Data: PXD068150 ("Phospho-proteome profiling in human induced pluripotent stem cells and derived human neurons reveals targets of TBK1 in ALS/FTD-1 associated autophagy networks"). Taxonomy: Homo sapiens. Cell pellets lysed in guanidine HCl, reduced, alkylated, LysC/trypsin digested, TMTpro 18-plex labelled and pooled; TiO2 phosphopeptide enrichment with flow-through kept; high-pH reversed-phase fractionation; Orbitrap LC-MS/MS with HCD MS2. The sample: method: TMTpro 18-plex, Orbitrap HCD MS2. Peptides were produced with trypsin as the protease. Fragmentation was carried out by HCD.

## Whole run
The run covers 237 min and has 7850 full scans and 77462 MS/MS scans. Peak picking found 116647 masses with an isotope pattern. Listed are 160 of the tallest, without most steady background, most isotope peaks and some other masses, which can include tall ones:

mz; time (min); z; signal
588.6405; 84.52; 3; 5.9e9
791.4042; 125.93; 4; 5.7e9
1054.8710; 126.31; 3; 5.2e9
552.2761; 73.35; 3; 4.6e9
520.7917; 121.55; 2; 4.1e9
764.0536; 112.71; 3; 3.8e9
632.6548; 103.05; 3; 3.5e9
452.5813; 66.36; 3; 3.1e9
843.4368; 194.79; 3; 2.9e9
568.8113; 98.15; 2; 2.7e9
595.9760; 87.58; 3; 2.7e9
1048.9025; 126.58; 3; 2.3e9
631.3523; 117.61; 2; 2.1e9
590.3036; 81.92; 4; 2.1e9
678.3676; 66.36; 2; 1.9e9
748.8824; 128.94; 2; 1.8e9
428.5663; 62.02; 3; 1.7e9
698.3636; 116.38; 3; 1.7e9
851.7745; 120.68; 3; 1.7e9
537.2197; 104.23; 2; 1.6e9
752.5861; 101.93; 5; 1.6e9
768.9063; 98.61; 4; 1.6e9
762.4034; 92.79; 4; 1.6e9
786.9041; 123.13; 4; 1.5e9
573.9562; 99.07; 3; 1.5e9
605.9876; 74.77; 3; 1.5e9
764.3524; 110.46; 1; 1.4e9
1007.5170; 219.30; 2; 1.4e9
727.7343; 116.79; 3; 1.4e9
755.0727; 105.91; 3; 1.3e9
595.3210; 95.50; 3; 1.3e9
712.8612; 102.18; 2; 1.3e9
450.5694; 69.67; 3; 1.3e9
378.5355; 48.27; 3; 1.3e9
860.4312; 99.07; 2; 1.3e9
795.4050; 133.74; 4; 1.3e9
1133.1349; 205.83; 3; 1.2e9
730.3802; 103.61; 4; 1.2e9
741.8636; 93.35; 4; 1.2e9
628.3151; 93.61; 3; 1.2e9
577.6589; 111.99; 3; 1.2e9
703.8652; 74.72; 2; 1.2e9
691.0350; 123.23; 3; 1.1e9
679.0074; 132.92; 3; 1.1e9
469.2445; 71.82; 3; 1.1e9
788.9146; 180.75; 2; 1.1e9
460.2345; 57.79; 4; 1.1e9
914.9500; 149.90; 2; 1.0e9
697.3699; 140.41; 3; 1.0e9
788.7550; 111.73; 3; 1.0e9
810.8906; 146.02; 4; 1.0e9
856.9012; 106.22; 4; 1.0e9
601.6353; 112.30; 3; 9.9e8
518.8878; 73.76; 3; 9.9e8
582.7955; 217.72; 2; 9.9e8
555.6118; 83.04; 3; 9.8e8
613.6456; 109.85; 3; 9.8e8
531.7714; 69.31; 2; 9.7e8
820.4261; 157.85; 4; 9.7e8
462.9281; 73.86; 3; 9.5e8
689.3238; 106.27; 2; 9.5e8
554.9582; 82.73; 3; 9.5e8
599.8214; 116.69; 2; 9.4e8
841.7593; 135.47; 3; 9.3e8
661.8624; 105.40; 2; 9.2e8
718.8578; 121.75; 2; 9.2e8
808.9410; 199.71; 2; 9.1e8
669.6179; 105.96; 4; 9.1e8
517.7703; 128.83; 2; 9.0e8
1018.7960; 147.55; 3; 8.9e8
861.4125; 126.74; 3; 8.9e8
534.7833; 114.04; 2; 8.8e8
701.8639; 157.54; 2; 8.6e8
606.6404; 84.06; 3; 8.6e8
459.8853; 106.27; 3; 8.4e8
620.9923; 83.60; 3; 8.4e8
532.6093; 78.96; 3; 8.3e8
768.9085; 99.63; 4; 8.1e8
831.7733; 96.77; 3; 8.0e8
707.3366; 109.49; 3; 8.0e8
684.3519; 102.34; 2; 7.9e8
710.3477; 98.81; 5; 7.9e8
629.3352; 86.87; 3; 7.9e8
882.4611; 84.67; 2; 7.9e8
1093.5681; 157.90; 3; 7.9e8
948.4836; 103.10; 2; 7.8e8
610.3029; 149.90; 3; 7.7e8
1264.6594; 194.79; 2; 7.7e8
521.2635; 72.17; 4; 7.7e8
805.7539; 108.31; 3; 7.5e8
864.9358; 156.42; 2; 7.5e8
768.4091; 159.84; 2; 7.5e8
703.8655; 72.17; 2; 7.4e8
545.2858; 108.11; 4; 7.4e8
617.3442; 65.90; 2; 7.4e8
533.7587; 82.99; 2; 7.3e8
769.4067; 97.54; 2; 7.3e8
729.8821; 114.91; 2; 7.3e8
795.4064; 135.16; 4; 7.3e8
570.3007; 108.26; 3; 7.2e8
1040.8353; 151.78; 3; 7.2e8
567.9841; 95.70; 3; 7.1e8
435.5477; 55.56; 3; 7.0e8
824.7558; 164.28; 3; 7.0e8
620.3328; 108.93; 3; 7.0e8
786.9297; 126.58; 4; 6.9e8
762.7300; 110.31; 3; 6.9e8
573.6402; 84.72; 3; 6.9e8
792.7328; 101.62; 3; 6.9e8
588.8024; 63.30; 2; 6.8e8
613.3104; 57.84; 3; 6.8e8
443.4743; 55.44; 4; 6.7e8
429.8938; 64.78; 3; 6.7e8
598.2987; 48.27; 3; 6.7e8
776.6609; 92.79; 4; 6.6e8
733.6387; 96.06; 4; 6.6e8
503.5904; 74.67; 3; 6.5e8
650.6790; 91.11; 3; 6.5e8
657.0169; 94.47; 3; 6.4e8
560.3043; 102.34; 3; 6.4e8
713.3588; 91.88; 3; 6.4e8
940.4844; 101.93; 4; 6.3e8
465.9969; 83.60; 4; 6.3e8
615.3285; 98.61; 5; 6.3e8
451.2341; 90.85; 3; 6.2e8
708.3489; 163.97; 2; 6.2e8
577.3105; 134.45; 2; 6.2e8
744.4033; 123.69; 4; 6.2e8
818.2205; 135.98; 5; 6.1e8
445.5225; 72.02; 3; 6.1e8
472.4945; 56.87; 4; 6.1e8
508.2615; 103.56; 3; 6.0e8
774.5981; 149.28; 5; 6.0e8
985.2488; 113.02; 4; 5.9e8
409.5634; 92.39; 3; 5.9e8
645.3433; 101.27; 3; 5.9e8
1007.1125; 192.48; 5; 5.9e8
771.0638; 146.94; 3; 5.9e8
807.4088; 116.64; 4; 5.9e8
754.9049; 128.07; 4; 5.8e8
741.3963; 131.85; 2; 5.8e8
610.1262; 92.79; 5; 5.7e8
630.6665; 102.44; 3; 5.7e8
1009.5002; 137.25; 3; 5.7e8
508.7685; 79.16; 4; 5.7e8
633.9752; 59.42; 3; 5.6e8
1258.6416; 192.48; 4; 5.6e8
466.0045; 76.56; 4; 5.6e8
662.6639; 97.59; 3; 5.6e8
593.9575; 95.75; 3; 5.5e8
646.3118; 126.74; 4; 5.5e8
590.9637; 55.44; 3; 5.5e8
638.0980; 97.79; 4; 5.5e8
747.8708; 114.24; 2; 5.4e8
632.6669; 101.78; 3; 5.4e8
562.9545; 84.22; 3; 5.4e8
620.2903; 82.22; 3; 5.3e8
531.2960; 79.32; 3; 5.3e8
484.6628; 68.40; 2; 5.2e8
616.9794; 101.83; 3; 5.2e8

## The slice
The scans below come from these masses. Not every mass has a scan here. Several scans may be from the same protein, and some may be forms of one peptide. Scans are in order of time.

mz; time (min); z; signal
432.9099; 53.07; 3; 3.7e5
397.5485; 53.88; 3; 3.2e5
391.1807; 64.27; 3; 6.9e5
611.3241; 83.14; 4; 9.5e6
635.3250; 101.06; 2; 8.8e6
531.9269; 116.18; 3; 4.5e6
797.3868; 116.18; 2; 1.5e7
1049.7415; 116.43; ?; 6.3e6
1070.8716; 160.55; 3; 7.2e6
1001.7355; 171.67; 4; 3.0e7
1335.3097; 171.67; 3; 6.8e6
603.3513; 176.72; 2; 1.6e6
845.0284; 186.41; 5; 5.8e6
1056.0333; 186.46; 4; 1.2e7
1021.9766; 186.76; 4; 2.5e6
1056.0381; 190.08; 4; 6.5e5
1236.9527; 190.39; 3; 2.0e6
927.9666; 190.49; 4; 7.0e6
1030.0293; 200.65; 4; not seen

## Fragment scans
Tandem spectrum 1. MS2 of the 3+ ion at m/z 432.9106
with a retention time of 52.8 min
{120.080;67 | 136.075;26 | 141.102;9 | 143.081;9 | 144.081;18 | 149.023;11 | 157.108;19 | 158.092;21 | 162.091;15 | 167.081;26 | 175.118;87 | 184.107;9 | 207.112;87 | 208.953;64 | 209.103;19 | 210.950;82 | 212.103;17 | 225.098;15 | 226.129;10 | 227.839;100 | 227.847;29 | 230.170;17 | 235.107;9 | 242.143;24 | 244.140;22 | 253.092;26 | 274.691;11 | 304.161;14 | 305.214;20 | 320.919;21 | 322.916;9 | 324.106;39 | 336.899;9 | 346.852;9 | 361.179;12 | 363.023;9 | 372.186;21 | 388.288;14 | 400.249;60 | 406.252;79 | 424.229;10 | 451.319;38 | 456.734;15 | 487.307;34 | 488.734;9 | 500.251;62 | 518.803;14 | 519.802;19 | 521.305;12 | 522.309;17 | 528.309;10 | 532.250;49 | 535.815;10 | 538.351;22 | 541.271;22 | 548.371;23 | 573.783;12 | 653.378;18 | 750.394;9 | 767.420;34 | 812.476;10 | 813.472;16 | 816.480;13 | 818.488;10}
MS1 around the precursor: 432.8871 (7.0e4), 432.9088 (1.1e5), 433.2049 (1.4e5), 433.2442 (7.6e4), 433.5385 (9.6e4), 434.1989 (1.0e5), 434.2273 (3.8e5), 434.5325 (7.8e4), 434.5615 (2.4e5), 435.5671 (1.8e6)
Identified fragments: no ion series assigned
Peptide call: no reliable match

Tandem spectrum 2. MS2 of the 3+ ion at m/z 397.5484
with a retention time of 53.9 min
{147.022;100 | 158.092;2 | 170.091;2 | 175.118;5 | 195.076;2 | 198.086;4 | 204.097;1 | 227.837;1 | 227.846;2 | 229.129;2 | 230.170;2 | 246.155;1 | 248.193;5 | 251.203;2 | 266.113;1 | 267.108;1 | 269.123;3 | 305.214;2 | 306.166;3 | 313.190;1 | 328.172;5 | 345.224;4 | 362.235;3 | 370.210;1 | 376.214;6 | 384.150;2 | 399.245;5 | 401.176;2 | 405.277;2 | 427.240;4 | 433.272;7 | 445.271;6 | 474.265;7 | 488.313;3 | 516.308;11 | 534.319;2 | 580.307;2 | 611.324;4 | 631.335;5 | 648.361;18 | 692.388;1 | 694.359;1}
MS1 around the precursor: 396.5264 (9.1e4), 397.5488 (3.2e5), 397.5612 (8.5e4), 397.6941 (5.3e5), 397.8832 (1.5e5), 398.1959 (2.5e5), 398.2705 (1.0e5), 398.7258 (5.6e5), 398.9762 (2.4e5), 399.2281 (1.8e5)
Identified fragments:
b3-CH4SO: 516.308
y4: 474.265
b2: 433.272
p-CH4SO 3+: 376.214
y1: 175.118
y3: 345.224
y5: 611.324
y5 2+: 306.166
b1: 362.235
tag ion: 305.214
b3: 580.307
y1-NH3: 158.092
a2: 405.277
y2-NH3: 229.129
y6-CH4SO: 694.359
y2: 246.155
Peptide call: (tmtpro)-GAM(ox)HEVAR
Confidence: 99%
Close rivals: -
Source protein: Zinc finger HIT domain-containing protein 2 (ZNHIT2, Q9UHR6)

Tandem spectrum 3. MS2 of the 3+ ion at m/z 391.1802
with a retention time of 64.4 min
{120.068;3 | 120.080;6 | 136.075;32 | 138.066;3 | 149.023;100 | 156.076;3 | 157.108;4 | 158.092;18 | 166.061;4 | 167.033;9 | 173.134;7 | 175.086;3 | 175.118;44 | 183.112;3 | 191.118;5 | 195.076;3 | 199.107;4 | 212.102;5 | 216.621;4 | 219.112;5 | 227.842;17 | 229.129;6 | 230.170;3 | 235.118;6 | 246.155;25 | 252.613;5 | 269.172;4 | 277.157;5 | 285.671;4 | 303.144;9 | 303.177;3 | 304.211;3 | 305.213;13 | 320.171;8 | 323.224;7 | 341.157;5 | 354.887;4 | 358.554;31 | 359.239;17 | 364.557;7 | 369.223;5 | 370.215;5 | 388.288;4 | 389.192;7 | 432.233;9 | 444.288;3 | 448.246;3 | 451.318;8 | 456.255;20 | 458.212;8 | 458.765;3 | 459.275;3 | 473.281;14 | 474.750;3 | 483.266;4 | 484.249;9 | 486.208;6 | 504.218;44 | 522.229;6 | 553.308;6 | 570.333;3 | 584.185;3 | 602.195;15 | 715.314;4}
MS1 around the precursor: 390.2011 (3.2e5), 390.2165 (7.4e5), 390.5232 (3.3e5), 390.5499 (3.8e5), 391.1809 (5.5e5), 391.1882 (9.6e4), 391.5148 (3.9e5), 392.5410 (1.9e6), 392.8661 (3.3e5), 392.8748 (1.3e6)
Identified fragments:
b5-H3PO4: 504.218
y1: 175.118
y4-NH3: 456.255
y1-NH3: 158.092
b5: 602.195
y4: 473.281
y5-NH3: 553.308
y5-NH3 2+: 277.157
b5-H3PO4 2+: 252.613
y1-H2O: 157.108
y5 2+: 285.671
y2: 303.177
y5: 570.333
b5-H2O: 584.185
Peptide call: (ac)-GS(ph)HPTPGLQR
Confidence: 65%
Close rivals: (ac)-GSHPT(ph)PGLQR - 25%
The doubt is over which residue is modified.
Source protein: Ciliary microtubule inner protein 5 (CIMIP5, Q96LR7)

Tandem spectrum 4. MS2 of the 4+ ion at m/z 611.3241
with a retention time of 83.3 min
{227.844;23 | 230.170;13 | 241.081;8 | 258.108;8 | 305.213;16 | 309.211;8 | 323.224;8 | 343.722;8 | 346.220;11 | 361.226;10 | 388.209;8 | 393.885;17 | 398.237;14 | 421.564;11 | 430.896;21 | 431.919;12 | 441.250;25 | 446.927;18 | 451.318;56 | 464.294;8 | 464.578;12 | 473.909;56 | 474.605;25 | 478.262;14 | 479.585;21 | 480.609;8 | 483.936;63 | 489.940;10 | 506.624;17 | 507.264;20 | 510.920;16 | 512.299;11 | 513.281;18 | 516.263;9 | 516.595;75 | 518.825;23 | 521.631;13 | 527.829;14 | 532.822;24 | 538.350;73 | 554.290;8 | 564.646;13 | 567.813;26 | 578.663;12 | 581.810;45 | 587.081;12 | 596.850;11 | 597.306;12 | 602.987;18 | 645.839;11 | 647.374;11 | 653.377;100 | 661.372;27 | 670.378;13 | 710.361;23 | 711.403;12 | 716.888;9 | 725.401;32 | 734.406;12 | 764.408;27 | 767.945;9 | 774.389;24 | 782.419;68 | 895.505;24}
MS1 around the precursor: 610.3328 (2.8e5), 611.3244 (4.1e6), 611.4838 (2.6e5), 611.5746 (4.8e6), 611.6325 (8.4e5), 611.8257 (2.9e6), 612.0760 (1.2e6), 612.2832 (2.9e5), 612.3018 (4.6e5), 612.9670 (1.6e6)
Identified fragments:
y3: 653.377
b9 3+: 516.595
y2: 538.350
y4: 782.419
y1: 451.318
b8 3+: 473.909
b6 2+: 581.810
b9-H3PO4 2+: 725.401
y4-H2O: 764.408
b8-H3PO4 2+: 661.372
b6-H3PO4 2+: 532.822
y5: 895.505
b9 2+: 774.389
b8 2+: 710.361
b7 3+: 430.896
int(LQHQ): 507.264
b5 2+: 513.281
tag ion: 305.213
b11 3+: 597.306
b7-H3PO4 2+: 596.850
b7 2+: 645.839
b3-H3PO4 2+: 343.722
b5-H3PO4 2+: 464.294
b6 3+: 388.209
b10 3+: 554.290
int(QE): 258.108
b2 2+: 309.211
Peptide call: (tmtpro)-RRS(ph)LQHQEQLEDSK(tmtpro)
Confidence: 99%
Close rivals: -
Source protein: Protein PIMREG (PIMREG, Q9BSJ6)

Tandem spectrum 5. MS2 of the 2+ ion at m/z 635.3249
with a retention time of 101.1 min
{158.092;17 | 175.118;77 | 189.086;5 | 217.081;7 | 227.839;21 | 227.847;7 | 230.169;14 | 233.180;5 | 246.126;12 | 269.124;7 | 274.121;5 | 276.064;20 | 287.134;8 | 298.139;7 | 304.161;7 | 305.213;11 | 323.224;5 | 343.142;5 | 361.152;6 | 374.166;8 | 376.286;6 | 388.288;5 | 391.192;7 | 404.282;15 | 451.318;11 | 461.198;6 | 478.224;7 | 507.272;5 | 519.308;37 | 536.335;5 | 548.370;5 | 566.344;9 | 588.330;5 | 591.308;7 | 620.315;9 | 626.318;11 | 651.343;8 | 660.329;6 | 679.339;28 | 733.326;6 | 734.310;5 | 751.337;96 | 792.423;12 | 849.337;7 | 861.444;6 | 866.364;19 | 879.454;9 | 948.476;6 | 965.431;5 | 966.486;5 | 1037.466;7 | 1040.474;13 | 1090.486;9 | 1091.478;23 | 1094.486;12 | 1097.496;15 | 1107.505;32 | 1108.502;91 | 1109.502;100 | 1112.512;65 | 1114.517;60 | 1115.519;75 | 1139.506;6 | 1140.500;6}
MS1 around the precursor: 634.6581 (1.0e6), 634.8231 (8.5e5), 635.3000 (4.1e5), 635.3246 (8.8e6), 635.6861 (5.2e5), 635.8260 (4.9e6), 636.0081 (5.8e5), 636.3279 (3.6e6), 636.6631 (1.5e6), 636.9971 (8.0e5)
Identified fragments:
y6: 751.337
y1: 175.118
b2: 519.308
b3: 679.339
y7: 866.364
y1-NH3: 158.092
b1: 404.282
b4: 792.423
tag ion: 305.213
p-H2O 2+: 626.318
b5: 879.454
y2-NH3: 287.134
y3-NH3: 374.166
a3: 651.343
y2: 304.161
y3: 391.192
y4: 478.224
y7-NH3: 849.337
y5: 591.308
a1: 376.286
b6-H2O: 948.476
y6-H2O: 733.326
y4-NH3: 461.198
int(C(cam)LS): 361.152
b5-H2O: 861.444
b6: 966.486
int(C(cam)LS-H2O): 343.142
y6-NH3: 734.310
Peptide call: (tmtpro)-VDC(cam)LSSER
Confidence: 99%
Close rivals: -
Source protein: Disks large-associated protein 5 (DLGAP5, Q15398)

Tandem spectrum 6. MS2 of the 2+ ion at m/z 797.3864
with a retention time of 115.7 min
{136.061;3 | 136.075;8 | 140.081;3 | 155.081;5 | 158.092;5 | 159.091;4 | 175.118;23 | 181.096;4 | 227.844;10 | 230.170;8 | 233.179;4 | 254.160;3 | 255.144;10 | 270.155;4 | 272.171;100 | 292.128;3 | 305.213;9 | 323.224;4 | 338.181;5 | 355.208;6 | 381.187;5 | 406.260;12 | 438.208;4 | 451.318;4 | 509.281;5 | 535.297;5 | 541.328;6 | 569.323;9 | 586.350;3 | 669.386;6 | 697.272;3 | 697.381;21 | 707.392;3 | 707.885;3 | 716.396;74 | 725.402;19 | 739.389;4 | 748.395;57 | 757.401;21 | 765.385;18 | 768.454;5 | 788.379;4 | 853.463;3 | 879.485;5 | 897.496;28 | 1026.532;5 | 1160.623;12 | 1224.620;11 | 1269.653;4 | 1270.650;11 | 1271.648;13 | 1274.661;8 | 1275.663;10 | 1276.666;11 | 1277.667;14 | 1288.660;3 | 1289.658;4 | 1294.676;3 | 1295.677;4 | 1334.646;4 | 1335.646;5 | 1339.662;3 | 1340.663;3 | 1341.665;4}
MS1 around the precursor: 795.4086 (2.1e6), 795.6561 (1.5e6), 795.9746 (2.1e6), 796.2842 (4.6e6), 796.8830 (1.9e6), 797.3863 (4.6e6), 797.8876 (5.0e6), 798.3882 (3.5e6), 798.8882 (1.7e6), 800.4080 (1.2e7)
Identified fragments:
y2: 272.171
p-H3PO4 2+: 748.395
b5: 897.496
y1: 175.118
b3: 697.381
p-CH4SO 2+: 765.385
b1: 406.260
b8-H3PO4: 1224.620
y2-NH3: 255.144
b2: 569.323
tag ion: 305.213
imm Y: 136.075
a3: 669.386
y3-H3PO4: 355.208
a2: 541.328
b5-H2O: 879.485
y1-NH3: 158.092
p-H2O 2+: 788.379
y2-H2O: 254.160
y5: 697.272
int(YQ): 292.128
Peptide call: (tmtpro)-TYQVTPM(ox)T(ph)PR
Confidence: 99%
Close rivals: -
Source protein: Disks large-associated protein 5 (DLGAP5, Q15398)

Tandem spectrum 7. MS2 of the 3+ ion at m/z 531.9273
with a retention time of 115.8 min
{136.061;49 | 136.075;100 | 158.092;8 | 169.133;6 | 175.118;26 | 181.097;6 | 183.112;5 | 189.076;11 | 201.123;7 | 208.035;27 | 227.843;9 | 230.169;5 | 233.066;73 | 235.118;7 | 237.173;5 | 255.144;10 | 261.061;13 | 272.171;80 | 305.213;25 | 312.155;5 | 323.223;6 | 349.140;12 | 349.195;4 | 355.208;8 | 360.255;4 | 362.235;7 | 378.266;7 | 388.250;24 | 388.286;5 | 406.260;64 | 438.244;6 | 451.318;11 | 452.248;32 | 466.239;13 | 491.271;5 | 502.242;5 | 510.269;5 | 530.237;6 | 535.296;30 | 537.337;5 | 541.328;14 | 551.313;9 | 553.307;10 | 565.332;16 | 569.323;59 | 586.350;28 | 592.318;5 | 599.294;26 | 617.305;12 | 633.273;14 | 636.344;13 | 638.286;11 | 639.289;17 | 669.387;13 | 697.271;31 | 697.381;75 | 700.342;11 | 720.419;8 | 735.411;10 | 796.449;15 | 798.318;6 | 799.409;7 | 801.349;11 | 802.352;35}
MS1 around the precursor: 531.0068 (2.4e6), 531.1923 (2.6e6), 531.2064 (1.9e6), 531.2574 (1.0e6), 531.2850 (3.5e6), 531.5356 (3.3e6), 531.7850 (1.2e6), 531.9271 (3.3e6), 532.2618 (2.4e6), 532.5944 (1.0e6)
Same neutral mass as scan 6, in a different charge state and at about the same time. The peaks in common include scan 6's b1, b2, b3, y1, y2 and y5.
Identified fragments:
imm Y: 136.075
y2: 272.171
b3: 697.381
b1: 406.260
b2: 569.323
y5: 697.271
y1: 175.118
y5-H3PO4: 599.294
tag ion: 305.213
b4: 796.449
a2: 541.328
y5-CH4SO: 633.273
a3: 669.387
y5 2+: 349.140
y6-H3PO4: 700.342
y2-NH3: 255.144
b2-H2O: 551.313
y3-H3PO4: 355.208
y1-NH3: 158.092
int(VT): 201.123
a1: 378.266
y7-H3PO4: 799.409
y6: 798.318
int(VT-H2O): 183.112
y4-H3PO4: 502.242
Peptide call: (tmtpro)-TYQVTPM(ox)T(ph)PR
Confidence: 98%
Close rivals: -
Source protein: Disks large-associated protein 5 (DLGAP5, Q15398)

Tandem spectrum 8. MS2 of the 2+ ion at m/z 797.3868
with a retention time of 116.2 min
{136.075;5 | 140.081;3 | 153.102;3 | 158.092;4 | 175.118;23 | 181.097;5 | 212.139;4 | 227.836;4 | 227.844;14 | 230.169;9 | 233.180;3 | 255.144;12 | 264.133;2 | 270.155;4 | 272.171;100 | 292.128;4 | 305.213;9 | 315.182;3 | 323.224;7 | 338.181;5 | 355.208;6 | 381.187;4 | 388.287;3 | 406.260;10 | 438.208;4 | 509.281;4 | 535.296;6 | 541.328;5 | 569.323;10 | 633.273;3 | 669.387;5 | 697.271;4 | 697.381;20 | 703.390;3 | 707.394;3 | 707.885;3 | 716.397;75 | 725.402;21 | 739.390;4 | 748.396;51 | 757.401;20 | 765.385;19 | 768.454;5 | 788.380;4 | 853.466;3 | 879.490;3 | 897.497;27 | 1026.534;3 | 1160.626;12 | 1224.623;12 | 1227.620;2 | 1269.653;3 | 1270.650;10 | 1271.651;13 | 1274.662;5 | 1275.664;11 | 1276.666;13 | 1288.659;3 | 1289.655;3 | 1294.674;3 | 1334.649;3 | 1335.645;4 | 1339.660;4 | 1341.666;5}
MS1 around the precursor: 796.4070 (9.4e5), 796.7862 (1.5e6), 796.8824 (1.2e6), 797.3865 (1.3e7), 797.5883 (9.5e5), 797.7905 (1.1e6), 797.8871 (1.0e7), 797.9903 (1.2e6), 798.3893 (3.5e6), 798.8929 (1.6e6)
Same precursor as scan 6. Recurring here: that scan's b1, b2, b3, b5, y1, y2 and y5.
Identified fragments:
y2: 272.171
p-H3PO4 2+: 748.396
b5: 897.497
y1: 175.118
b3: 697.381
p-CH4SO 2+: 765.385
b8-H3PO4: 1224.623
y2-NH3: 255.144
b1: 406.260
b2: 569.323
tag ion: 305.213
y3-H3PO4: 355.208
a2: 541.328
a3: 669.387
imm Y: 136.075
p-H2O 2+: 788.380
y1-NH3: 158.092
int(YQ): 292.128
y5: 697.271
b5-H2O: 879.490
y5-CH4SO: 633.273
int(YQ-CO): 264.133
Peptide call: (tmtpro)-TYQVTPM(ox)T(ph)PR
Confidence: 99%
Close rivals: -
Source protein: Disks large-associated protein 5 (DLGAP5, Q15398)

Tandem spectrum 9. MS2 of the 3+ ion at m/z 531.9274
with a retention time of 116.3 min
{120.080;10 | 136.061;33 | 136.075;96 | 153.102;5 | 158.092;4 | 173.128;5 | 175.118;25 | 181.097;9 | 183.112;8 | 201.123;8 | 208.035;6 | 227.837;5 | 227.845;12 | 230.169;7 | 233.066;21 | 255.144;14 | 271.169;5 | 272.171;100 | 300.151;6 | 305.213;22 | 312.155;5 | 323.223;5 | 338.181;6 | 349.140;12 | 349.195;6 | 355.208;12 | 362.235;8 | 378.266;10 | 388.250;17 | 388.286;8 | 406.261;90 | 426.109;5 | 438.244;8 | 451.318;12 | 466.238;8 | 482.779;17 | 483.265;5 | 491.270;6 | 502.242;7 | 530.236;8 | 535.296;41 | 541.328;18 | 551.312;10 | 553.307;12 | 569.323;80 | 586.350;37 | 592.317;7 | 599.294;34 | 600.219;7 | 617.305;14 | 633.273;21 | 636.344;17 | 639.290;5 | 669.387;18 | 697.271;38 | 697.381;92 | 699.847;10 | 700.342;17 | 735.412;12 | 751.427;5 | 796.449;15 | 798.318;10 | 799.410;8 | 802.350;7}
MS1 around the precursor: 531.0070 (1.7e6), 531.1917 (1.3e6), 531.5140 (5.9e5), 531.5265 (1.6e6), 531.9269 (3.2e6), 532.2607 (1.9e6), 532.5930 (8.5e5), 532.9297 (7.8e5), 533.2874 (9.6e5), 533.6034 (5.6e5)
The same precursor as scan 7. The peaks in common include scan 7's b2, b3, b4, y1, y2, y5, y5 2+ and y6.
Identified fragments:
y2: 272.171
imm Y: 136.075
b3: 697.381
b1: 406.261
b2: 569.323
y5: 697.271
y5-H3PO4: 599.294
y1: 175.118
tag ion: 305.213
y5-CH4SO: 633.273
a3: 669.387
a2: 541.328
y6-H3PO4: 700.342
b4: 796.449
y2-NH3: 255.144
y5 2+: 349.140
y3-H3PO4: 355.208
y6: 798.318
b2-H2O: 551.312
a1: 378.266
y7-H3PO4: 799.410
int(VT-H2O): 183.112
int(VT): 201.123
y4-H3PO4: 502.242
y4: 600.219
y5-H3PO4 2+: 300.151
int(VT-CO): 173.128
int(PM(ox)T(ph)): 426.109
y1-NH3: 158.092
Peptide call: (tmtpro)-TYQVTPM(ox)T(ph)PR
Confidence: 99%
Close rivals: -
Source protein: Disks large-associated protein 5 (DLGAP5, Q15398)

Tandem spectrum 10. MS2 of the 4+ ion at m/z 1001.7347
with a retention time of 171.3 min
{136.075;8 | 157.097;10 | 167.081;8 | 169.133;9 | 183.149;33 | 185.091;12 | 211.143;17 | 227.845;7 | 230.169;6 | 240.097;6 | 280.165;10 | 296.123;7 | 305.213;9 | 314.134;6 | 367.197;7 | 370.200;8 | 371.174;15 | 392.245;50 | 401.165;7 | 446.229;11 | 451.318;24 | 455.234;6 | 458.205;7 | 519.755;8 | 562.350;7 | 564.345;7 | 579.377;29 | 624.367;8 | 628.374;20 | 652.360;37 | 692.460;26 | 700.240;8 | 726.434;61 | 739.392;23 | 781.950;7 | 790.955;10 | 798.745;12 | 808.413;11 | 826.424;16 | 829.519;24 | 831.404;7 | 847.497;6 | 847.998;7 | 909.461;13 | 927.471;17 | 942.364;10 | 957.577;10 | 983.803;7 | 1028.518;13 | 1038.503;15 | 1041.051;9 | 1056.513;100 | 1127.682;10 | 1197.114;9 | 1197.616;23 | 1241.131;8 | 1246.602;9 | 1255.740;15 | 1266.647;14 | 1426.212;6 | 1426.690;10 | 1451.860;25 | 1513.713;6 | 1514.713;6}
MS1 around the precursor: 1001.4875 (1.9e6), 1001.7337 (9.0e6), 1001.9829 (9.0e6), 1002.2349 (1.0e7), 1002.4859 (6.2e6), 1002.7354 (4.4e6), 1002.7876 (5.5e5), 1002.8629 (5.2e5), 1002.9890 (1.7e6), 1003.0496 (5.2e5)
Identified fragments:
b7: 1056.513
y11 2+: 726.434
b1: 392.245
b3: 652.360
int(PL-CO): 183.149
y2: 579.377
y3: 692.460
y11: 1451.860
y4: 829.519
y1: 451.318
b4: 739.392
y20-H3PO4 2+ isotope: 1197.616
y9 2+: 628.374
int(PL): 211.143
b6: 927.471
b5: 826.424
b7-H2O: 1038.503
y9: 1255.740
int(PLC(cam)): 371.174
b9: 1266.647
b6-H2O: 909.461
a7: 1028.518
int(SP): 185.091
b5-H2O: 808.413
y7: 1127.682
int(VG): 157.097
b10: 1426.690
y12 2+: 790.955
y5: 957.577
y20-H3PO4 2+: 1197.114
tag ion: 305.213
int(SP-H2O): 167.081
imm Y: 136.075
a3: 624.367
y7 2+: 564.345
int(SPSE): 401.165
y13 2+ isotope: 847.998
int(PLC(cam)S): 458.205
int(PSE-H2O): 296.123
y2-NH3: 562.350
y12-H2O 2+: 781.950
b11 isotope: 1514.713
b11: 1513.713
int(PSE): 314.134
y13 2+: 847.497
Peptide call: (tmtpro)-SPYSSTEPLC(cam)SPSES(ph)DSDLEPVGAGIQHLQK(tmtpro)
Confidence: 35%
Close rivals: (tmtpro)-SPYSSTEPLC(cam)SPS(ph)ESDSDLEPVGAGIQHLQK(tmtpro) - 30%; (tmtpro)-SPYSSTEPLC(cam)SPSESDS(ph)DLEPVGAGIQHLQK(tmtpro) - 30%
The doubt is over which residue is modified.
Source protein: Protein PIMREG (PIMREG, Q9BSJ6)

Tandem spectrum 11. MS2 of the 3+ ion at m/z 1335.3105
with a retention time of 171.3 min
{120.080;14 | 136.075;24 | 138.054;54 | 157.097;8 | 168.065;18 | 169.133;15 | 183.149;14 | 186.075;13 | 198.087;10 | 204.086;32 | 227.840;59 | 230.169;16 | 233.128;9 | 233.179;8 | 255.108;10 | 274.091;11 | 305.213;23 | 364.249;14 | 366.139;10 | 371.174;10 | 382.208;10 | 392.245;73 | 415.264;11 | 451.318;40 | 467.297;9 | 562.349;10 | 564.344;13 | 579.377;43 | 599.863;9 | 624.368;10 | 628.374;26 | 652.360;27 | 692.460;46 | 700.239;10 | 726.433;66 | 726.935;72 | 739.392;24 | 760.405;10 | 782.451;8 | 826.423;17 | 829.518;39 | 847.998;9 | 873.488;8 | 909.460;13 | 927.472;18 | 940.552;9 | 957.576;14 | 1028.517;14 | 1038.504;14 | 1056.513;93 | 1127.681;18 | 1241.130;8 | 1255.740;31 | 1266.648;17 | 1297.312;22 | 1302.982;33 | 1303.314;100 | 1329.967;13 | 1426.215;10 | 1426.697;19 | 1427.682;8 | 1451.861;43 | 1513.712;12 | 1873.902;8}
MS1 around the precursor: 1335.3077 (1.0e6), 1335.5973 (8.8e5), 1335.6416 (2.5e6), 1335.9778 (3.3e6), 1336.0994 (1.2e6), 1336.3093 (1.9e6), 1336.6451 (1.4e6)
Identified fragments:
b7: 1056.513
b1: 392.245
y11 2+ isotope: 726.935
y11 2+: 726.433
y3: 692.460
y2: 579.377
y11: 1451.861
y1: 451.318
y4: 829.518
y9: 1255.740
b3: 652.360
y9 2+: 628.374
imm Y: 136.075
b4: 739.392
tag ion: 305.213
b6: 927.472
y7: 1127.681
b9: 1266.648
b5: 826.423
a7: 1028.517
a1: 364.249
b7-H2O: 1038.504
y5: 957.576
b6-H2O: 909.460
y7 2+: 564.344
b11: 1513.712
y4 2+: 415.264
a3: 624.368
int(PLC(cam)): 371.174
y2-NH3: 562.349
int(PVGAG): 382.208
y8 2+: 599.863
y5-NH3: 940.552
int(VG): 157.097
Peptide call: (tmtpro)-SPYSSTEPLC(cam)SPS(ph)ESDSDLEPVGAGIQHLQK(tmtpro)
Confidence: 30%
Close rivals: (tmtpro)-SPYSSTEPLC(cam)SPSES(ph)DSDLEPVGAGIQHLQK(tmtpro) - 30%; (tmtpro)-SPYSSTEPLC(cam)SPSESDS(ph)DLEPVGAGIQHLQK(tmtpro) - 30%; (tmtpro)-SPYSSTEPLC(cam)S(ph)PSESDSDLEPVGAGIQHLQK(tmtpro) - 5%
The doubt is over which residue is modified.
Source protein: Protein PIMREG (PIMREG, Q9BSJ6)

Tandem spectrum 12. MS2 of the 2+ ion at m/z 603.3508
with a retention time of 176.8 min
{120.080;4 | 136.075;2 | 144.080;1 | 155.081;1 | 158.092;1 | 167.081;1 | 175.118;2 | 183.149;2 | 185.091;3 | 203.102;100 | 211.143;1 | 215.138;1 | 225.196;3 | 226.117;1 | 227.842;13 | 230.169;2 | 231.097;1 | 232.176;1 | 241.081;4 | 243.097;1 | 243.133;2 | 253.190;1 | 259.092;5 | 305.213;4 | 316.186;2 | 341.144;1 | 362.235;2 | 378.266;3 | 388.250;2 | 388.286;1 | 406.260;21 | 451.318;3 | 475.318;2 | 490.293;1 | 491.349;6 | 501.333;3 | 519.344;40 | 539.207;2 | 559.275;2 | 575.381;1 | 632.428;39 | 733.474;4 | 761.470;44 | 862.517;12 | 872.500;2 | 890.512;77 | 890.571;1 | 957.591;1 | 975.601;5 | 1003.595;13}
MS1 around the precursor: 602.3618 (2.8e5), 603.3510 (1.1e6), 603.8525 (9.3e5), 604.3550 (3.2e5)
Identified fragments:
y2: 203.102
b5: 890.512
b4: 761.470
b2: 519.344
b3: 632.428
b1: 406.260
b6: 1003.595
a5: 862.517
a2: 491.349
a6: 975.601
int(EE): 259.092
a4: 733.474
int(EE-H2O): 241.081
tag ion: 305.213
b2-H2O: 501.333
a1: 378.266
y2-H2O: 185.091
y3: 316.186
int(IE): 243.133
int(LP-CO): 183.149
b5-H2O: 872.500
int(EE-CO): 231.097
int(IE-CO): 215.138
int(LP): 211.143
Peptide call: (tmtpro)-TLIEELPS
Confidence: 95%
Close rivals: -
Source protein: Zinc finger HIT domain-containing protein 2 (ZNHIT2, Q9UHR6)

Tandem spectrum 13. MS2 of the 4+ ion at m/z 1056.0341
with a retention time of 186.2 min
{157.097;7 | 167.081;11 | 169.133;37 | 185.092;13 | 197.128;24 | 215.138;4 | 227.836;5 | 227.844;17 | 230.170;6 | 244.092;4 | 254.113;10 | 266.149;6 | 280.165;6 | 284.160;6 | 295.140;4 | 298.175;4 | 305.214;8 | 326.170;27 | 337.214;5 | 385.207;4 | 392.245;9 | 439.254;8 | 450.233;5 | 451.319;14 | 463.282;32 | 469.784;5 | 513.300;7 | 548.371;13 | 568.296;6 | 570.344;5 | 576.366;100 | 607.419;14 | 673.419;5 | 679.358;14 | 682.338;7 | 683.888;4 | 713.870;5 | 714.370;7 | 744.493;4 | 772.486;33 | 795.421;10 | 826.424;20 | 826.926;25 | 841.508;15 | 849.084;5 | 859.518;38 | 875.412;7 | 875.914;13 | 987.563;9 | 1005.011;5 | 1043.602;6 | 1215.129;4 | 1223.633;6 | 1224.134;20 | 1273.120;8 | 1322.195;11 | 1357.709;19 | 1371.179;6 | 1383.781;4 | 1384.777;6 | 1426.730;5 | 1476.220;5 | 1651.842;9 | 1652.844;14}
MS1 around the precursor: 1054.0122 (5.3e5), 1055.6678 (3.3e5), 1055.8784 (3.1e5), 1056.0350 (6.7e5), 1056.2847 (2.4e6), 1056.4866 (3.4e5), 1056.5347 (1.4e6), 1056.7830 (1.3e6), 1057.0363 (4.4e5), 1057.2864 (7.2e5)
Identified fragments:
b3: 576.366
int(PV-CO): 169.133
b5: 772.486
b2: 463.282
int(PVE): 326.170
y12-H3PO4 2+ isotope: 826.926
int(PV): 197.128
y12-H3PO4 2+: 826.424
y9: 1357.709
b6-H3PO4: 841.508
y9 2+: 679.358
y1: 451.319
y12-H3PO4 isotope: 1652.844
y2: 607.419
a3: 548.371
int(PS): 185.092
y12 2+ isotope: 875.914
int(PS-H2O): 167.081
y5: 987.563
y12-H3PO4: 1651.842
b1: 392.245
tag ion: 305.214
int(PVEI): 439.254
y12 2+: 875.412
y10-H3PO4 2+ isotope: 714.370
int(PS-CO): 157.097
int(PVEIEN): 682.338
b12-H3PO4 isotope: 1384.777
y19-H3PO4 2+: 1223.633
int(PVEIE): 568.296
int(PSI-H2O): 280.165
y10-H3PO4 2+: 713.870
y10-H3PO4: 1426.730
b4: 673.419
a5: 744.493
b12-H3PO4: 1383.781
int(PSI): 298.175
int(PSIS): 385.207
int(EN): 244.092
Peptide call: (tmtpro)-SALPVS(ph)PSISSAPVPVEIENLPQS(ph)PGTDQHDRK(tmtpro)
Confidence: 90%
Close rivals: -
Source protein: Band 4.1-like protein 5 (EPB41L5, Q9HCM4)

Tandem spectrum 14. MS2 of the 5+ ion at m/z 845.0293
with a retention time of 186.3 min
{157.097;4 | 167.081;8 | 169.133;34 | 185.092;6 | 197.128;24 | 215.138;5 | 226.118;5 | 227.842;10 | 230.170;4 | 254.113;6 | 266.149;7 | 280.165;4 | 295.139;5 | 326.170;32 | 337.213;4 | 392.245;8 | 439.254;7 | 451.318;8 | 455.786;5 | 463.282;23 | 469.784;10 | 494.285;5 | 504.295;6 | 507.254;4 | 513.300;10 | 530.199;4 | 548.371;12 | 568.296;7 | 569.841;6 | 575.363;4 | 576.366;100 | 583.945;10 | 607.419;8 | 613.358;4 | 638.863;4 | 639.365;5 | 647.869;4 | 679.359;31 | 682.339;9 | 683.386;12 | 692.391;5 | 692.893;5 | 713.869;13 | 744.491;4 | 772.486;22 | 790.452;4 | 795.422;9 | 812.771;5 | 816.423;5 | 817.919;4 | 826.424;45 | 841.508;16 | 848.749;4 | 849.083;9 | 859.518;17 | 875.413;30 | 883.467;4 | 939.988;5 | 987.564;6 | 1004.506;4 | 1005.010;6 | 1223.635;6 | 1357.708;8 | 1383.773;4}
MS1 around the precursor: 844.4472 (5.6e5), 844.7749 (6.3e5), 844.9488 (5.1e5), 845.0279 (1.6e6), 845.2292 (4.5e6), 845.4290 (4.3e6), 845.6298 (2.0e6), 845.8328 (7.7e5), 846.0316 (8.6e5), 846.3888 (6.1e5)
Same neutral mass as scan 13, in a different charge state and at about the same time. Recurring here: scan 13's b3, b5, y1, y2, y5, y9, y9 2+ and y12 2+.
Identified fragments:
b3: 576.366
y12-H3PO4 2+: 826.424
int(PV-CO): 169.133
int(PVE): 326.170
y9 2+: 679.359
y12 2+: 875.413
int(PV): 197.128
b2: 463.282
b5: 772.486
b6-H3PO4: 841.508
y10-H3PO4 2+: 713.869
a3: 548.371
y12 3+: 583.945
y19 3+ isotope: 849.083
int(PVEIEN): 682.339
y1: 451.318
y9: 1357.708
int(PS-H2O): 167.081
b1: 392.245
y2: 607.419
int(PVEIE): 568.296
int(PVEI): 439.254
y5: 987.564
y19-H3PO4 2+: 1223.635
int(PS): 185.092
y15-H3PO4 2+ isotope: 1005.010
y5 2+: 494.285
int(PQ): 226.118
y14-H3PO4 2+: 939.988
int(PS-CO): 157.097
a5: 744.491
y19 3+: 848.749
y15-H3PO4 2+: 1004.506
b12-H3PO4: 1383.773
Peptide call: (tmtpro)-SALPVS(ph)PSISSAPVPVEIENLPQS(ph)PGTDQHDRK(tmtpro)
Confidence: 99%
Close rivals: -
Source protein: Band 4.1-like protein 5 (EPB41L5, Q9HCM4)

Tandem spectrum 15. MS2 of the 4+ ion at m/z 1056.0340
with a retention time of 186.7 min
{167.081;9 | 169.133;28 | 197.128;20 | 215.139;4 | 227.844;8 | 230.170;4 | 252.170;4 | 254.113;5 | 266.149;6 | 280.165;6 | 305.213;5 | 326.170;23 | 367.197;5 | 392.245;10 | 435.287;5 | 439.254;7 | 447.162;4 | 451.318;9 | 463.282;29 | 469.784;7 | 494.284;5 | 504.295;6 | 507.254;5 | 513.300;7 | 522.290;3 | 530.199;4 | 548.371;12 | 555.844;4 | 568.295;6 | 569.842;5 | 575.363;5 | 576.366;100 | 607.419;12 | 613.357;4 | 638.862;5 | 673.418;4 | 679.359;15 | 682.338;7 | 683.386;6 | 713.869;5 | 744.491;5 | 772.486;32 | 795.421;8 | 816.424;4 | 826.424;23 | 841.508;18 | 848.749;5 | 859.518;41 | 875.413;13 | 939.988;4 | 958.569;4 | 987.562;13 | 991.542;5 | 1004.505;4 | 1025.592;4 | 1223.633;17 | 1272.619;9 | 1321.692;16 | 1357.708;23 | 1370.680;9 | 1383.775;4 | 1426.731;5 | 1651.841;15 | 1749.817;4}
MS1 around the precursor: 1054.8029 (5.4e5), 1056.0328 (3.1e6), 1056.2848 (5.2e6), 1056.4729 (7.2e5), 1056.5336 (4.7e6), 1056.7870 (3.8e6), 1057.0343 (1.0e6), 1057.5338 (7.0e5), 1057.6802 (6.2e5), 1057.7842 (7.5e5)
Same precursor as scan 13. Shared peaks include that scan's b4, b5, y1, y2, y5, y9, y9 2+ and y12 2+.
Identified fragments:
b3: 576.366
b5: 772.486
b2: 463.282
int(PV-CO): 169.133
int(PVE): 326.170
y12-H3PO4 2+: 826.424
y9: 1357.708
int(PV): 197.128
b6-H3PO4: 841.508
y19-H3PO4 2+: 1223.633
y21-H3PO4 2+: 1321.692
y9 2+: 679.359
y12-H3PO4: 1651.841
y12 2+: 875.413
y5: 987.562
a3: 548.371
y2: 607.419
b1: 392.245
y1: 451.318
y21 2+: 1370.680
y19 2+: 1272.619
int(PVEIEN): 682.338
int(PVEI): 439.254
int(PVEIE): 568.295
a5: 744.491
tag ion: 305.213
y10-H3PO4 2+: 713.869
y19 3+: 848.749
y5 2+: 494.284
y10-H3PO4: 1426.731
a2: 435.287
b12-H3PO4: 1383.775
b8-H3PO4: 1025.592
b4: 673.418
y12: 1749.817
y14-H3PO4 2+: 939.988
y15-H3PO4 2+: 1004.505
int(PVPVE): 522.290
Peptide call: (tmtpro)-SALPVS(ph)PSISSAPVPVEIENLPQS(ph)PGTDQHDRK(tmtpro)
Confidence: 99%
Close rivals: -
Source protein: Band 4.1-like protein 5 (EPB41L5, Q9HCM4)

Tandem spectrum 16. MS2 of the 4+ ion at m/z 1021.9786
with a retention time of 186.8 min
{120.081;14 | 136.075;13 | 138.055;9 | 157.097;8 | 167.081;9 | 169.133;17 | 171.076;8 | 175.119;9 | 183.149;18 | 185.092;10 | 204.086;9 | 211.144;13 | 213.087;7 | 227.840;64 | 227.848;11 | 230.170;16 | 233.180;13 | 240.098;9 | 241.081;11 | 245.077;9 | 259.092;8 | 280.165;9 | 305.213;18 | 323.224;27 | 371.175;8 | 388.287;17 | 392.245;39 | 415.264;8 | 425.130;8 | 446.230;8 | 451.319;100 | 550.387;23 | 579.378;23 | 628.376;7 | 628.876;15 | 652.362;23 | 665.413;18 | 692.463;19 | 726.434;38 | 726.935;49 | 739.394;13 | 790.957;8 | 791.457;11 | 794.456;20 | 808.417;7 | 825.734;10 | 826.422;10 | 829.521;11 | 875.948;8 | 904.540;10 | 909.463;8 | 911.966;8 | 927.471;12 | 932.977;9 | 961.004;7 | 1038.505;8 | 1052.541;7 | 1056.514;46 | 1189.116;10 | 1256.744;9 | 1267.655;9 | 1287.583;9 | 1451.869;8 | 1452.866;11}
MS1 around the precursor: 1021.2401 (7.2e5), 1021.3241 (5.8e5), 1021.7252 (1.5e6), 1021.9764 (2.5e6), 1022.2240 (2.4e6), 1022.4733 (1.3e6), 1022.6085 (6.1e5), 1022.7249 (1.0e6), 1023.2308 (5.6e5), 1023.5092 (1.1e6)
Identified fragments:
y1: 451.319
y11 2+ isotope: 726.935
b7: 1056.514
b1: 392.245
y11 2+: 726.434
b3: 652.362
y2: 579.378
y3: 692.463
tag ion: 305.213
y9 2+ isotope: 628.876
b4: 739.394
imm Y: 136.075
b6: 927.471
y11 isotope: 1452.866
y12 2+ isotope: 791.457
y4: 829.521
b5: 826.422
int(PLC(cam)): 371.175
b6-H2O: 909.463
b7-H2O: 1038.505
y11: 1451.869
y4 2+: 415.264
y12 2+: 790.957
y9 2+: 628.376
b5-H2O: 808.417
Peptide call: (tmtpro)-SPYSSTEPLC(cam)S(ph)PS(ph)ESDSDLEPVGAGIQHLQK(tmtpro) as its M+1 isotope
Confidence: 25%
Close rivals: (tmtpro)-SPYSSTEPLC(cam)S(ph)PSES(ph)DSDLEPVGAGIQHLQK(tmtpro) as its M+1 isotope - 25%; (tmtpro)-SPYSSTEPLC(cam)S(ph)PSESDS(ph)DLEPVGAGIQHLQK(tmtpro) as its M+1 isotope - 25%; (tmtpro)-SPYSSTEPLC(cam)SPS(ph)ES(ph)DSDLEPVGAGIQHLQK(tmtpro) as its M+1 isotope - 5%; something unlisted - 20%
The doubt is over which residue is modified.
Source protein: Protein PIMREG (PIMREG, Q9BSJ6), if the peptide is right

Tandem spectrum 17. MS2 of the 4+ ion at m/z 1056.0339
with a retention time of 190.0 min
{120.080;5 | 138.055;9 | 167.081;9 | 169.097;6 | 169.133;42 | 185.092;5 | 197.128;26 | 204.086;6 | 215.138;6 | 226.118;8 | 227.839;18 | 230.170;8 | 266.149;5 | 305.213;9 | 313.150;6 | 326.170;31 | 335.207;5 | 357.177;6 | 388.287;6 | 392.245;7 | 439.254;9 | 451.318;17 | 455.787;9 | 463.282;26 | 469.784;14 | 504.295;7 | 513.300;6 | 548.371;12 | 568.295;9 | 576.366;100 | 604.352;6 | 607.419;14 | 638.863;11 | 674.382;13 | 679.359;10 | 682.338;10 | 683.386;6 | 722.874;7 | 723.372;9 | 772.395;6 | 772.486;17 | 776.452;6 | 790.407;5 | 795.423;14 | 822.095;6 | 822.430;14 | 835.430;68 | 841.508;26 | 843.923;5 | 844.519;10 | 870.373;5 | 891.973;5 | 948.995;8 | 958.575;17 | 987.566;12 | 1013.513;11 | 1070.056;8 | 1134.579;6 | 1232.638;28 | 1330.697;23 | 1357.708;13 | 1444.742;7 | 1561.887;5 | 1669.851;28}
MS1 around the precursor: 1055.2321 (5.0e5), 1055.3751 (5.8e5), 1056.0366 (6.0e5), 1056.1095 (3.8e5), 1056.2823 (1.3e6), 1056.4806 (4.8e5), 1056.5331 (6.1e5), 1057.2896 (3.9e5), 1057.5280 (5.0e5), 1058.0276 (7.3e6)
The same precursor as scan 15, but 3 min later. A modification may sit on another residue here, which would move the fragments between the two sites. Recurring here: scan 15's b2, b3, b5, y1, y2, y5, y9 and y9 2+.
Identified fragments:
b3: 576.366
y12 2+: 835.430
int(PV-CO): 169.133
int(PVE): 326.170
y19 2+: 1232.638
y12: 1669.851
int(PV): 197.128
b6-H3PO4: 841.508
b2: 463.282
y21 2+: 1330.697
y1: 451.318
b5: 772.486
y2: 607.419
y19 3+ isotope: 822.430
y9: 1357.708
a3: 548.371
y5: 987.566
y15 2+: 1013.513
y9 2+: 679.359
int(PVEIEN): 682.338
tag ion: 305.213
int(PS-H2O): 167.081
y10 2+ isotope: 723.372
int(PVEIE): 568.295
int(PVEI): 439.254
y16 2+: 1070.056
int(PQ): 226.118
y14 2+: 948.995
b1: 392.245
y10 2+: 722.874
y10: 1444.742
int(PQS): 313.150
int(AP): 169.097
y17 2+: 1134.579
int(IEN): 357.177
y19 3+: 822.095
y13 2+: 891.973
int(PS): 185.092
Peptide call: (tmtpro)-SALPVS(ph)PSIS(ph)SAPVPVEIENLPQSPGTDQHDRK(tmtpro)
Confidence: 50%
Close rivals: (tmtpro)-SALPVS(ph)PSISS(ph)APVPVEIENLPQSPGTDQHDRK(tmtpro) - 40%; (tmtpro)-SALPVS(ph)PS(ph)ISSAPVPVEIENLPQSPGTDQHDRK(tmtpro) - 5%
The doubt is over which residue is modified.
Source protein: Band 4.1-like protein 5 (EPB41L5, Q9HCM4)

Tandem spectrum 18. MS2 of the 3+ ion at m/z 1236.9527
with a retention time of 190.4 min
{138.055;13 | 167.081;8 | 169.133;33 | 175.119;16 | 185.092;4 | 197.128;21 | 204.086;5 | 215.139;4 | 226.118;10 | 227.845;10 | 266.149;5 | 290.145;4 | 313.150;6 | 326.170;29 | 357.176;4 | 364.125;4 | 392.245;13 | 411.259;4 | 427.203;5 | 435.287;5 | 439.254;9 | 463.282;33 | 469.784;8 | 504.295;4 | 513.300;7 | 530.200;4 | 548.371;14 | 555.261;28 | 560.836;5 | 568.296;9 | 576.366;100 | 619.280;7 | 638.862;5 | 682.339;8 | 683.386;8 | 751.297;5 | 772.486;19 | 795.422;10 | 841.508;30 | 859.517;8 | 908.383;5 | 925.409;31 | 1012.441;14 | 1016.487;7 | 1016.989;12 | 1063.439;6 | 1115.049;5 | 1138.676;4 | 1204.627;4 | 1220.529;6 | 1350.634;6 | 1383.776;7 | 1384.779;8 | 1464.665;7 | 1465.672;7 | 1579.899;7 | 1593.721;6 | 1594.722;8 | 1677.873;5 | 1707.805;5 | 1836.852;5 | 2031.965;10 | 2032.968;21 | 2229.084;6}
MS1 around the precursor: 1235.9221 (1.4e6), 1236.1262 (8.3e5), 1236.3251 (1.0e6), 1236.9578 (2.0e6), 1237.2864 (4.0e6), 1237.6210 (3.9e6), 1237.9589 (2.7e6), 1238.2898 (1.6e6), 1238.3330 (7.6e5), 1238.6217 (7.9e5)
Compared with scan 15, this peptide measures about 512.27 Da lighter. Recurring here: that scan's b1, b2, b3 and b5. Shifted by that mass, divided by the ion's charge: that scan's y12 2+ to 619.280 (y11 2+ here), y19 2+ to 1016.487 (y18 2+ here).
Identified fragments:
b3: 576.366
int(PV-CO): 169.133
b2: 463.282
y8: 925.409
b6-H2O: 841.508
int(PVE): 326.170
y4: 555.261
int(PV): 197.128
y18 isotope: 2032.968
b5: 772.486
y1: 175.119
y9: 1012.441
a3: 548.371
b1: 392.245
y18 2+ isotope: 1016.989
y18: 2031.965
int(PQ): 226.118
int(PVEI): 439.254
int(PVEIE): 568.296
int(PVEIEN): 682.339
b12-H3PO4 isotope: 1384.779
int(SP-H2O): 167.081
b6: 859.517
y14 isotope: 1594.722
y13 isotope: 1465.672
b14-H3PO4: 1579.899
b12-H3PO4: 1383.776
y13: 1464.665
y11 2+: 619.280
y18 2+: 1016.487
int(PQS): 313.150
y14: 1593.721
y12: 1350.634
y11-NH3: 1220.529
b14: 1677.873
y3: 427.203
a2: 435.287
y8-NH3: 908.383
int(IEN): 357.176
int(SP): 185.092
y2: 290.145
b9-H3PO4: 1138.676
Peptide call: (tmtpro)-SALPVSPS(ph)ISSAPVPVEIENLPQSPGTDQHDR
Confidence: 55%
Close rivals: (tmtpro)-SALPVS(ph)PSISSAPVPVEIENLPQSPGTDQHDR - 35%
The doubt is over which residue is modified.
Source protein: Band 4.1-like protein 5 (EPB41L5, Q9HCM4)

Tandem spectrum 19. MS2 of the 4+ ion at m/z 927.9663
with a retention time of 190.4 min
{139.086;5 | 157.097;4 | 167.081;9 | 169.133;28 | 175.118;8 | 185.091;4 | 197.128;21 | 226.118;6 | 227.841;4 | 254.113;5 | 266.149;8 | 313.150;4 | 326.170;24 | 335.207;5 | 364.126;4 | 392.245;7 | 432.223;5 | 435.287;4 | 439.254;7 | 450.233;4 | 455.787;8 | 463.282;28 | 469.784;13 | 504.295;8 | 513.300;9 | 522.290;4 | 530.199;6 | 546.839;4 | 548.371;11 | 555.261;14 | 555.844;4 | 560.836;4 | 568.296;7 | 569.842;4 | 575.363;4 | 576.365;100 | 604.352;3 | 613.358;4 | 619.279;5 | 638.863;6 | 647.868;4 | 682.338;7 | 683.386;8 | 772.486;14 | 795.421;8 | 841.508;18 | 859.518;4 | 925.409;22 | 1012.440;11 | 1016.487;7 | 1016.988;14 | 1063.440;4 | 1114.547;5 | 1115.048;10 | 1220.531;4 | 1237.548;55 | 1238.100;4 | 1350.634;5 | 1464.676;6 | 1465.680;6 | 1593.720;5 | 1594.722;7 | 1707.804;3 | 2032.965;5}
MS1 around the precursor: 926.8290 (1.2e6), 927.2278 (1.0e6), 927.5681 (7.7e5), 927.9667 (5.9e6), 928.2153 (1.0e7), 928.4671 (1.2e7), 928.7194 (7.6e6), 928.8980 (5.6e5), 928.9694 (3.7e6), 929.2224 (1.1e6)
Compared with scan 15, this peptide measures about 512.27 Da lighter. The peaks in common include scan 15's b1, b2, b3 and b5. Shifted by that mass, divided by the ion's charge: scan 15's y12 to 1237.548 (y11 here), y12 2+ to 619.279 (y11 2+ here), y19 2+ to 1016.487 (y18 2+ here), y21 2+ to 1114.547 (y20 2+ here).
Identified fragments:
b3: 576.365
y11: 1237.548
b2: 463.282
int(PV-CO): 169.133
int(PVE): 326.170
y8: 925.409
int(PV): 197.128
b6-H3PO4: 841.508
y4: 555.261
y18 2+ isotope: 1016.988
b5: 772.486
y9: 1012.440
a3: 548.371
y20 2+ isotope: 1115.048
int(PS-H2O): 167.081
y1: 175.118
b1: 392.245
y18 2+: 1016.487
int(PVEI): 439.254
int(PVEIE): 568.296
y14 isotope: 1594.722
int(PVEIEN): 682.338
int(PQ): 226.118
y13 isotope: 1465.680
y13: 1464.676
y14: 1593.720
y12: 1350.634
y11 2+: 619.279
y20 2+: 1114.547
int(PS): 185.091
int(PQS): 313.150
int(PS-CO): 157.097
int(PVS(ph)): 364.126
a2: 435.287
int(PVPVE): 522.290
y11-NH3: 1220.531
Peptide call: (tmtpro)-SALPVS(ph)PSISSAPVPVEIENLPQSPGTDQHDR
Confidence: 50%
Close rivals: (tmtpro)-SALPVSPS(ph)ISSAPVPVEIENLPQSPGTDQHDR - 35%
The doubt is over which residue is modified.
Source protein: Band 4.1-like protein 5 (EPB41L5, Q9HCM4)

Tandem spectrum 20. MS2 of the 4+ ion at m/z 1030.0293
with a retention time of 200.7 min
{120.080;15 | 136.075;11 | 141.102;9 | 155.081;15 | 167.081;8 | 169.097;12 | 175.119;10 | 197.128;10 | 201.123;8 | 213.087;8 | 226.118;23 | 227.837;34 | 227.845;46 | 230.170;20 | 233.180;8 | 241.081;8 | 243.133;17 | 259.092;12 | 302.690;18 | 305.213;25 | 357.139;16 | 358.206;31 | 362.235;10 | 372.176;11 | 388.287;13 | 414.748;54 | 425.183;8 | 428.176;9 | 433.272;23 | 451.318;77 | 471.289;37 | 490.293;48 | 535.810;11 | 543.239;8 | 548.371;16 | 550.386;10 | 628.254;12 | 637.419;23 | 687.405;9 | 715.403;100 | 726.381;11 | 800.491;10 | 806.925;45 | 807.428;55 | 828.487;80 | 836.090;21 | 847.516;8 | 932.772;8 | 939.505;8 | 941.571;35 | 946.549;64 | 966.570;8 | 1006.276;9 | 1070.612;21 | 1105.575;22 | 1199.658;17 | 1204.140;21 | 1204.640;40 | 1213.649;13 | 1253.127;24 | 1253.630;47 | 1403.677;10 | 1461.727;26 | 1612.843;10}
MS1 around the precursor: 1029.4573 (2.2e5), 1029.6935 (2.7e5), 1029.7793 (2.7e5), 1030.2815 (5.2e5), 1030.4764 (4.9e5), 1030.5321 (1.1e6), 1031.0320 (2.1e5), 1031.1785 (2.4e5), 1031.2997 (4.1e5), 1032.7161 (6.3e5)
Identified fragments:
b5: 715.403
b6: 828.487
y1: 451.318
y6: 946.549
b3: 490.293
y21 2+ isotope: 1253.630
y21-H3PO4 2+ isotope: 1204.640
b7: 941.571
tag ion: 305.213
y21 2+: 1253.127
y3: 637.419
b2: 433.272
int(AGP): 226.118
y21-H3PO4 2+: 1204.140
b8: 1070.612
b9: 1199.658
int(PGSD): 357.139
y10 2+: 726.381
int(LEE): 372.176
a6: 800.491
y2: 550.386
b13: 1612.843
b1: 362.235
a5: 687.405
int(PGSDA): 428.176
y14 2+: 939.505
Peptide call: (tmtpro)-GAGPQLLEELDNAPGSDAAELELAPART(ph)PPDSVK(tmtpro)
Confidence: 90%
Close rivals: -
Source protein: Zinc finger HIT domain-containing protein 2 (ZNHIT2, Q9UHR6)

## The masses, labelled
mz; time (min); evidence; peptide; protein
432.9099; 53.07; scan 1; not assigned; -
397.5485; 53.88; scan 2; (tmtpro)-GAM(ox)HEVAR; ZNHIT2
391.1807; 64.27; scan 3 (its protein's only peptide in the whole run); (ac)-GS(ph)HPTPGLQR (site uncertain); CIMIP5 (rests on one peptide)
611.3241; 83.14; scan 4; (tmtpro)-RRS(ph)LQHQEQLEDSK(tmtpro); PIMREG
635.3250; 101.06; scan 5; (tmtpro)-VDC(cam)LSSER; DLGAP5
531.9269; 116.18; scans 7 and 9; (tmtpro)-TYQVTPM(ox)T(ph)PR; DLGAP5
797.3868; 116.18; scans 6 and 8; (tmtpro)-TYQVTPM(ox)T(ph)PR; DLGAP5
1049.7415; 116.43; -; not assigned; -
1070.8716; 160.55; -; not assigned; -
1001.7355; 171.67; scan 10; (tmtpro)-SPYSSTEPLC(cam)SPSES(ph)DSDLEPVGAGIQHLQK(tmtpro) (site uncertain); PIMREG
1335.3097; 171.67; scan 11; (tmtpro)-SPYSSTEPLC(cam)SPS(ph)ESDSDLEPVGAGIQHLQK(tmtpro) (site uncertain); PIMREG
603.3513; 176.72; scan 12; (tmtpro)-TLIEELPS; ZNHIT2
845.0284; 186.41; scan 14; (tmtpro)-SALPVS(ph)PSISSAPVPVEIENLPQS(ph)PGTDQHDRK(tmtpro); EPB41L5
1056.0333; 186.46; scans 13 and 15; (tmtpro)-SALPVS(ph)PSISSAPVPVEIENLPQS(ph)PGTDQHDRK(tmtpro); EPB41L5
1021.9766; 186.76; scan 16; (tmtpro)-SPYSSTEPLC(cam)S(ph)PS(ph)ESDSDLEPVGAGIQHLQK(tmtpro) as its M+1 isotope (only a guess); PIMREG, if the peptide is right
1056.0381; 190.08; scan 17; (tmtpro)-SALPVS(ph)PSIS(ph)SAPVPVEIENLPQSPGTDQHDRK(tmtpro) (site uncertain); EPB41L5
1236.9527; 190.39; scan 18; (tmtpro)-SALPVSPS(ph)ISSAPVPVEIENLPQSPGTDQHDR (site uncertain); EPB41L5
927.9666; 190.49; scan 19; (tmtpro)-SALPVS(ph)PSISSAPVPVEIENLPQSPGTDQHDR (site uncertain); EPB41L5
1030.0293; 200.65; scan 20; (tmtpro)-GAGPQLLEELDNAPGSDAAELELAPART(ph)PPDSVK(tmtpro); ZNHIT2

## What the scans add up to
- Scans 2, 12 and 20: 3 peptides of Zinc finger HIT domain-containing protein 2 (ZNHIT2, Q9UHR6). These scans cover residues 134-167, 285-292 and 396-403 of its 403 residues.
- Scans 4, 10 and 11: 2 peptides of Protein PIMREG (PIMREG, Q9BSJ6). These scans cover residues 14-27 and 185-215 of its 248 residues. Scan 16 may belong here too.
- Scans 5, 6, 7, 8 and 9: 2 peptides of Disks large-associated protein 5 (DLGAP5, Q15398). These scans cover residues 322-331 and 716-723 of its 846 residues.
- Scans 13, 14, 15, 17, 18 and 19: 2 peptides of Band 4.1-like protein 5 (EPB41L5, Q9HCM4). These scans cover residues 413-445 of its 733 residues.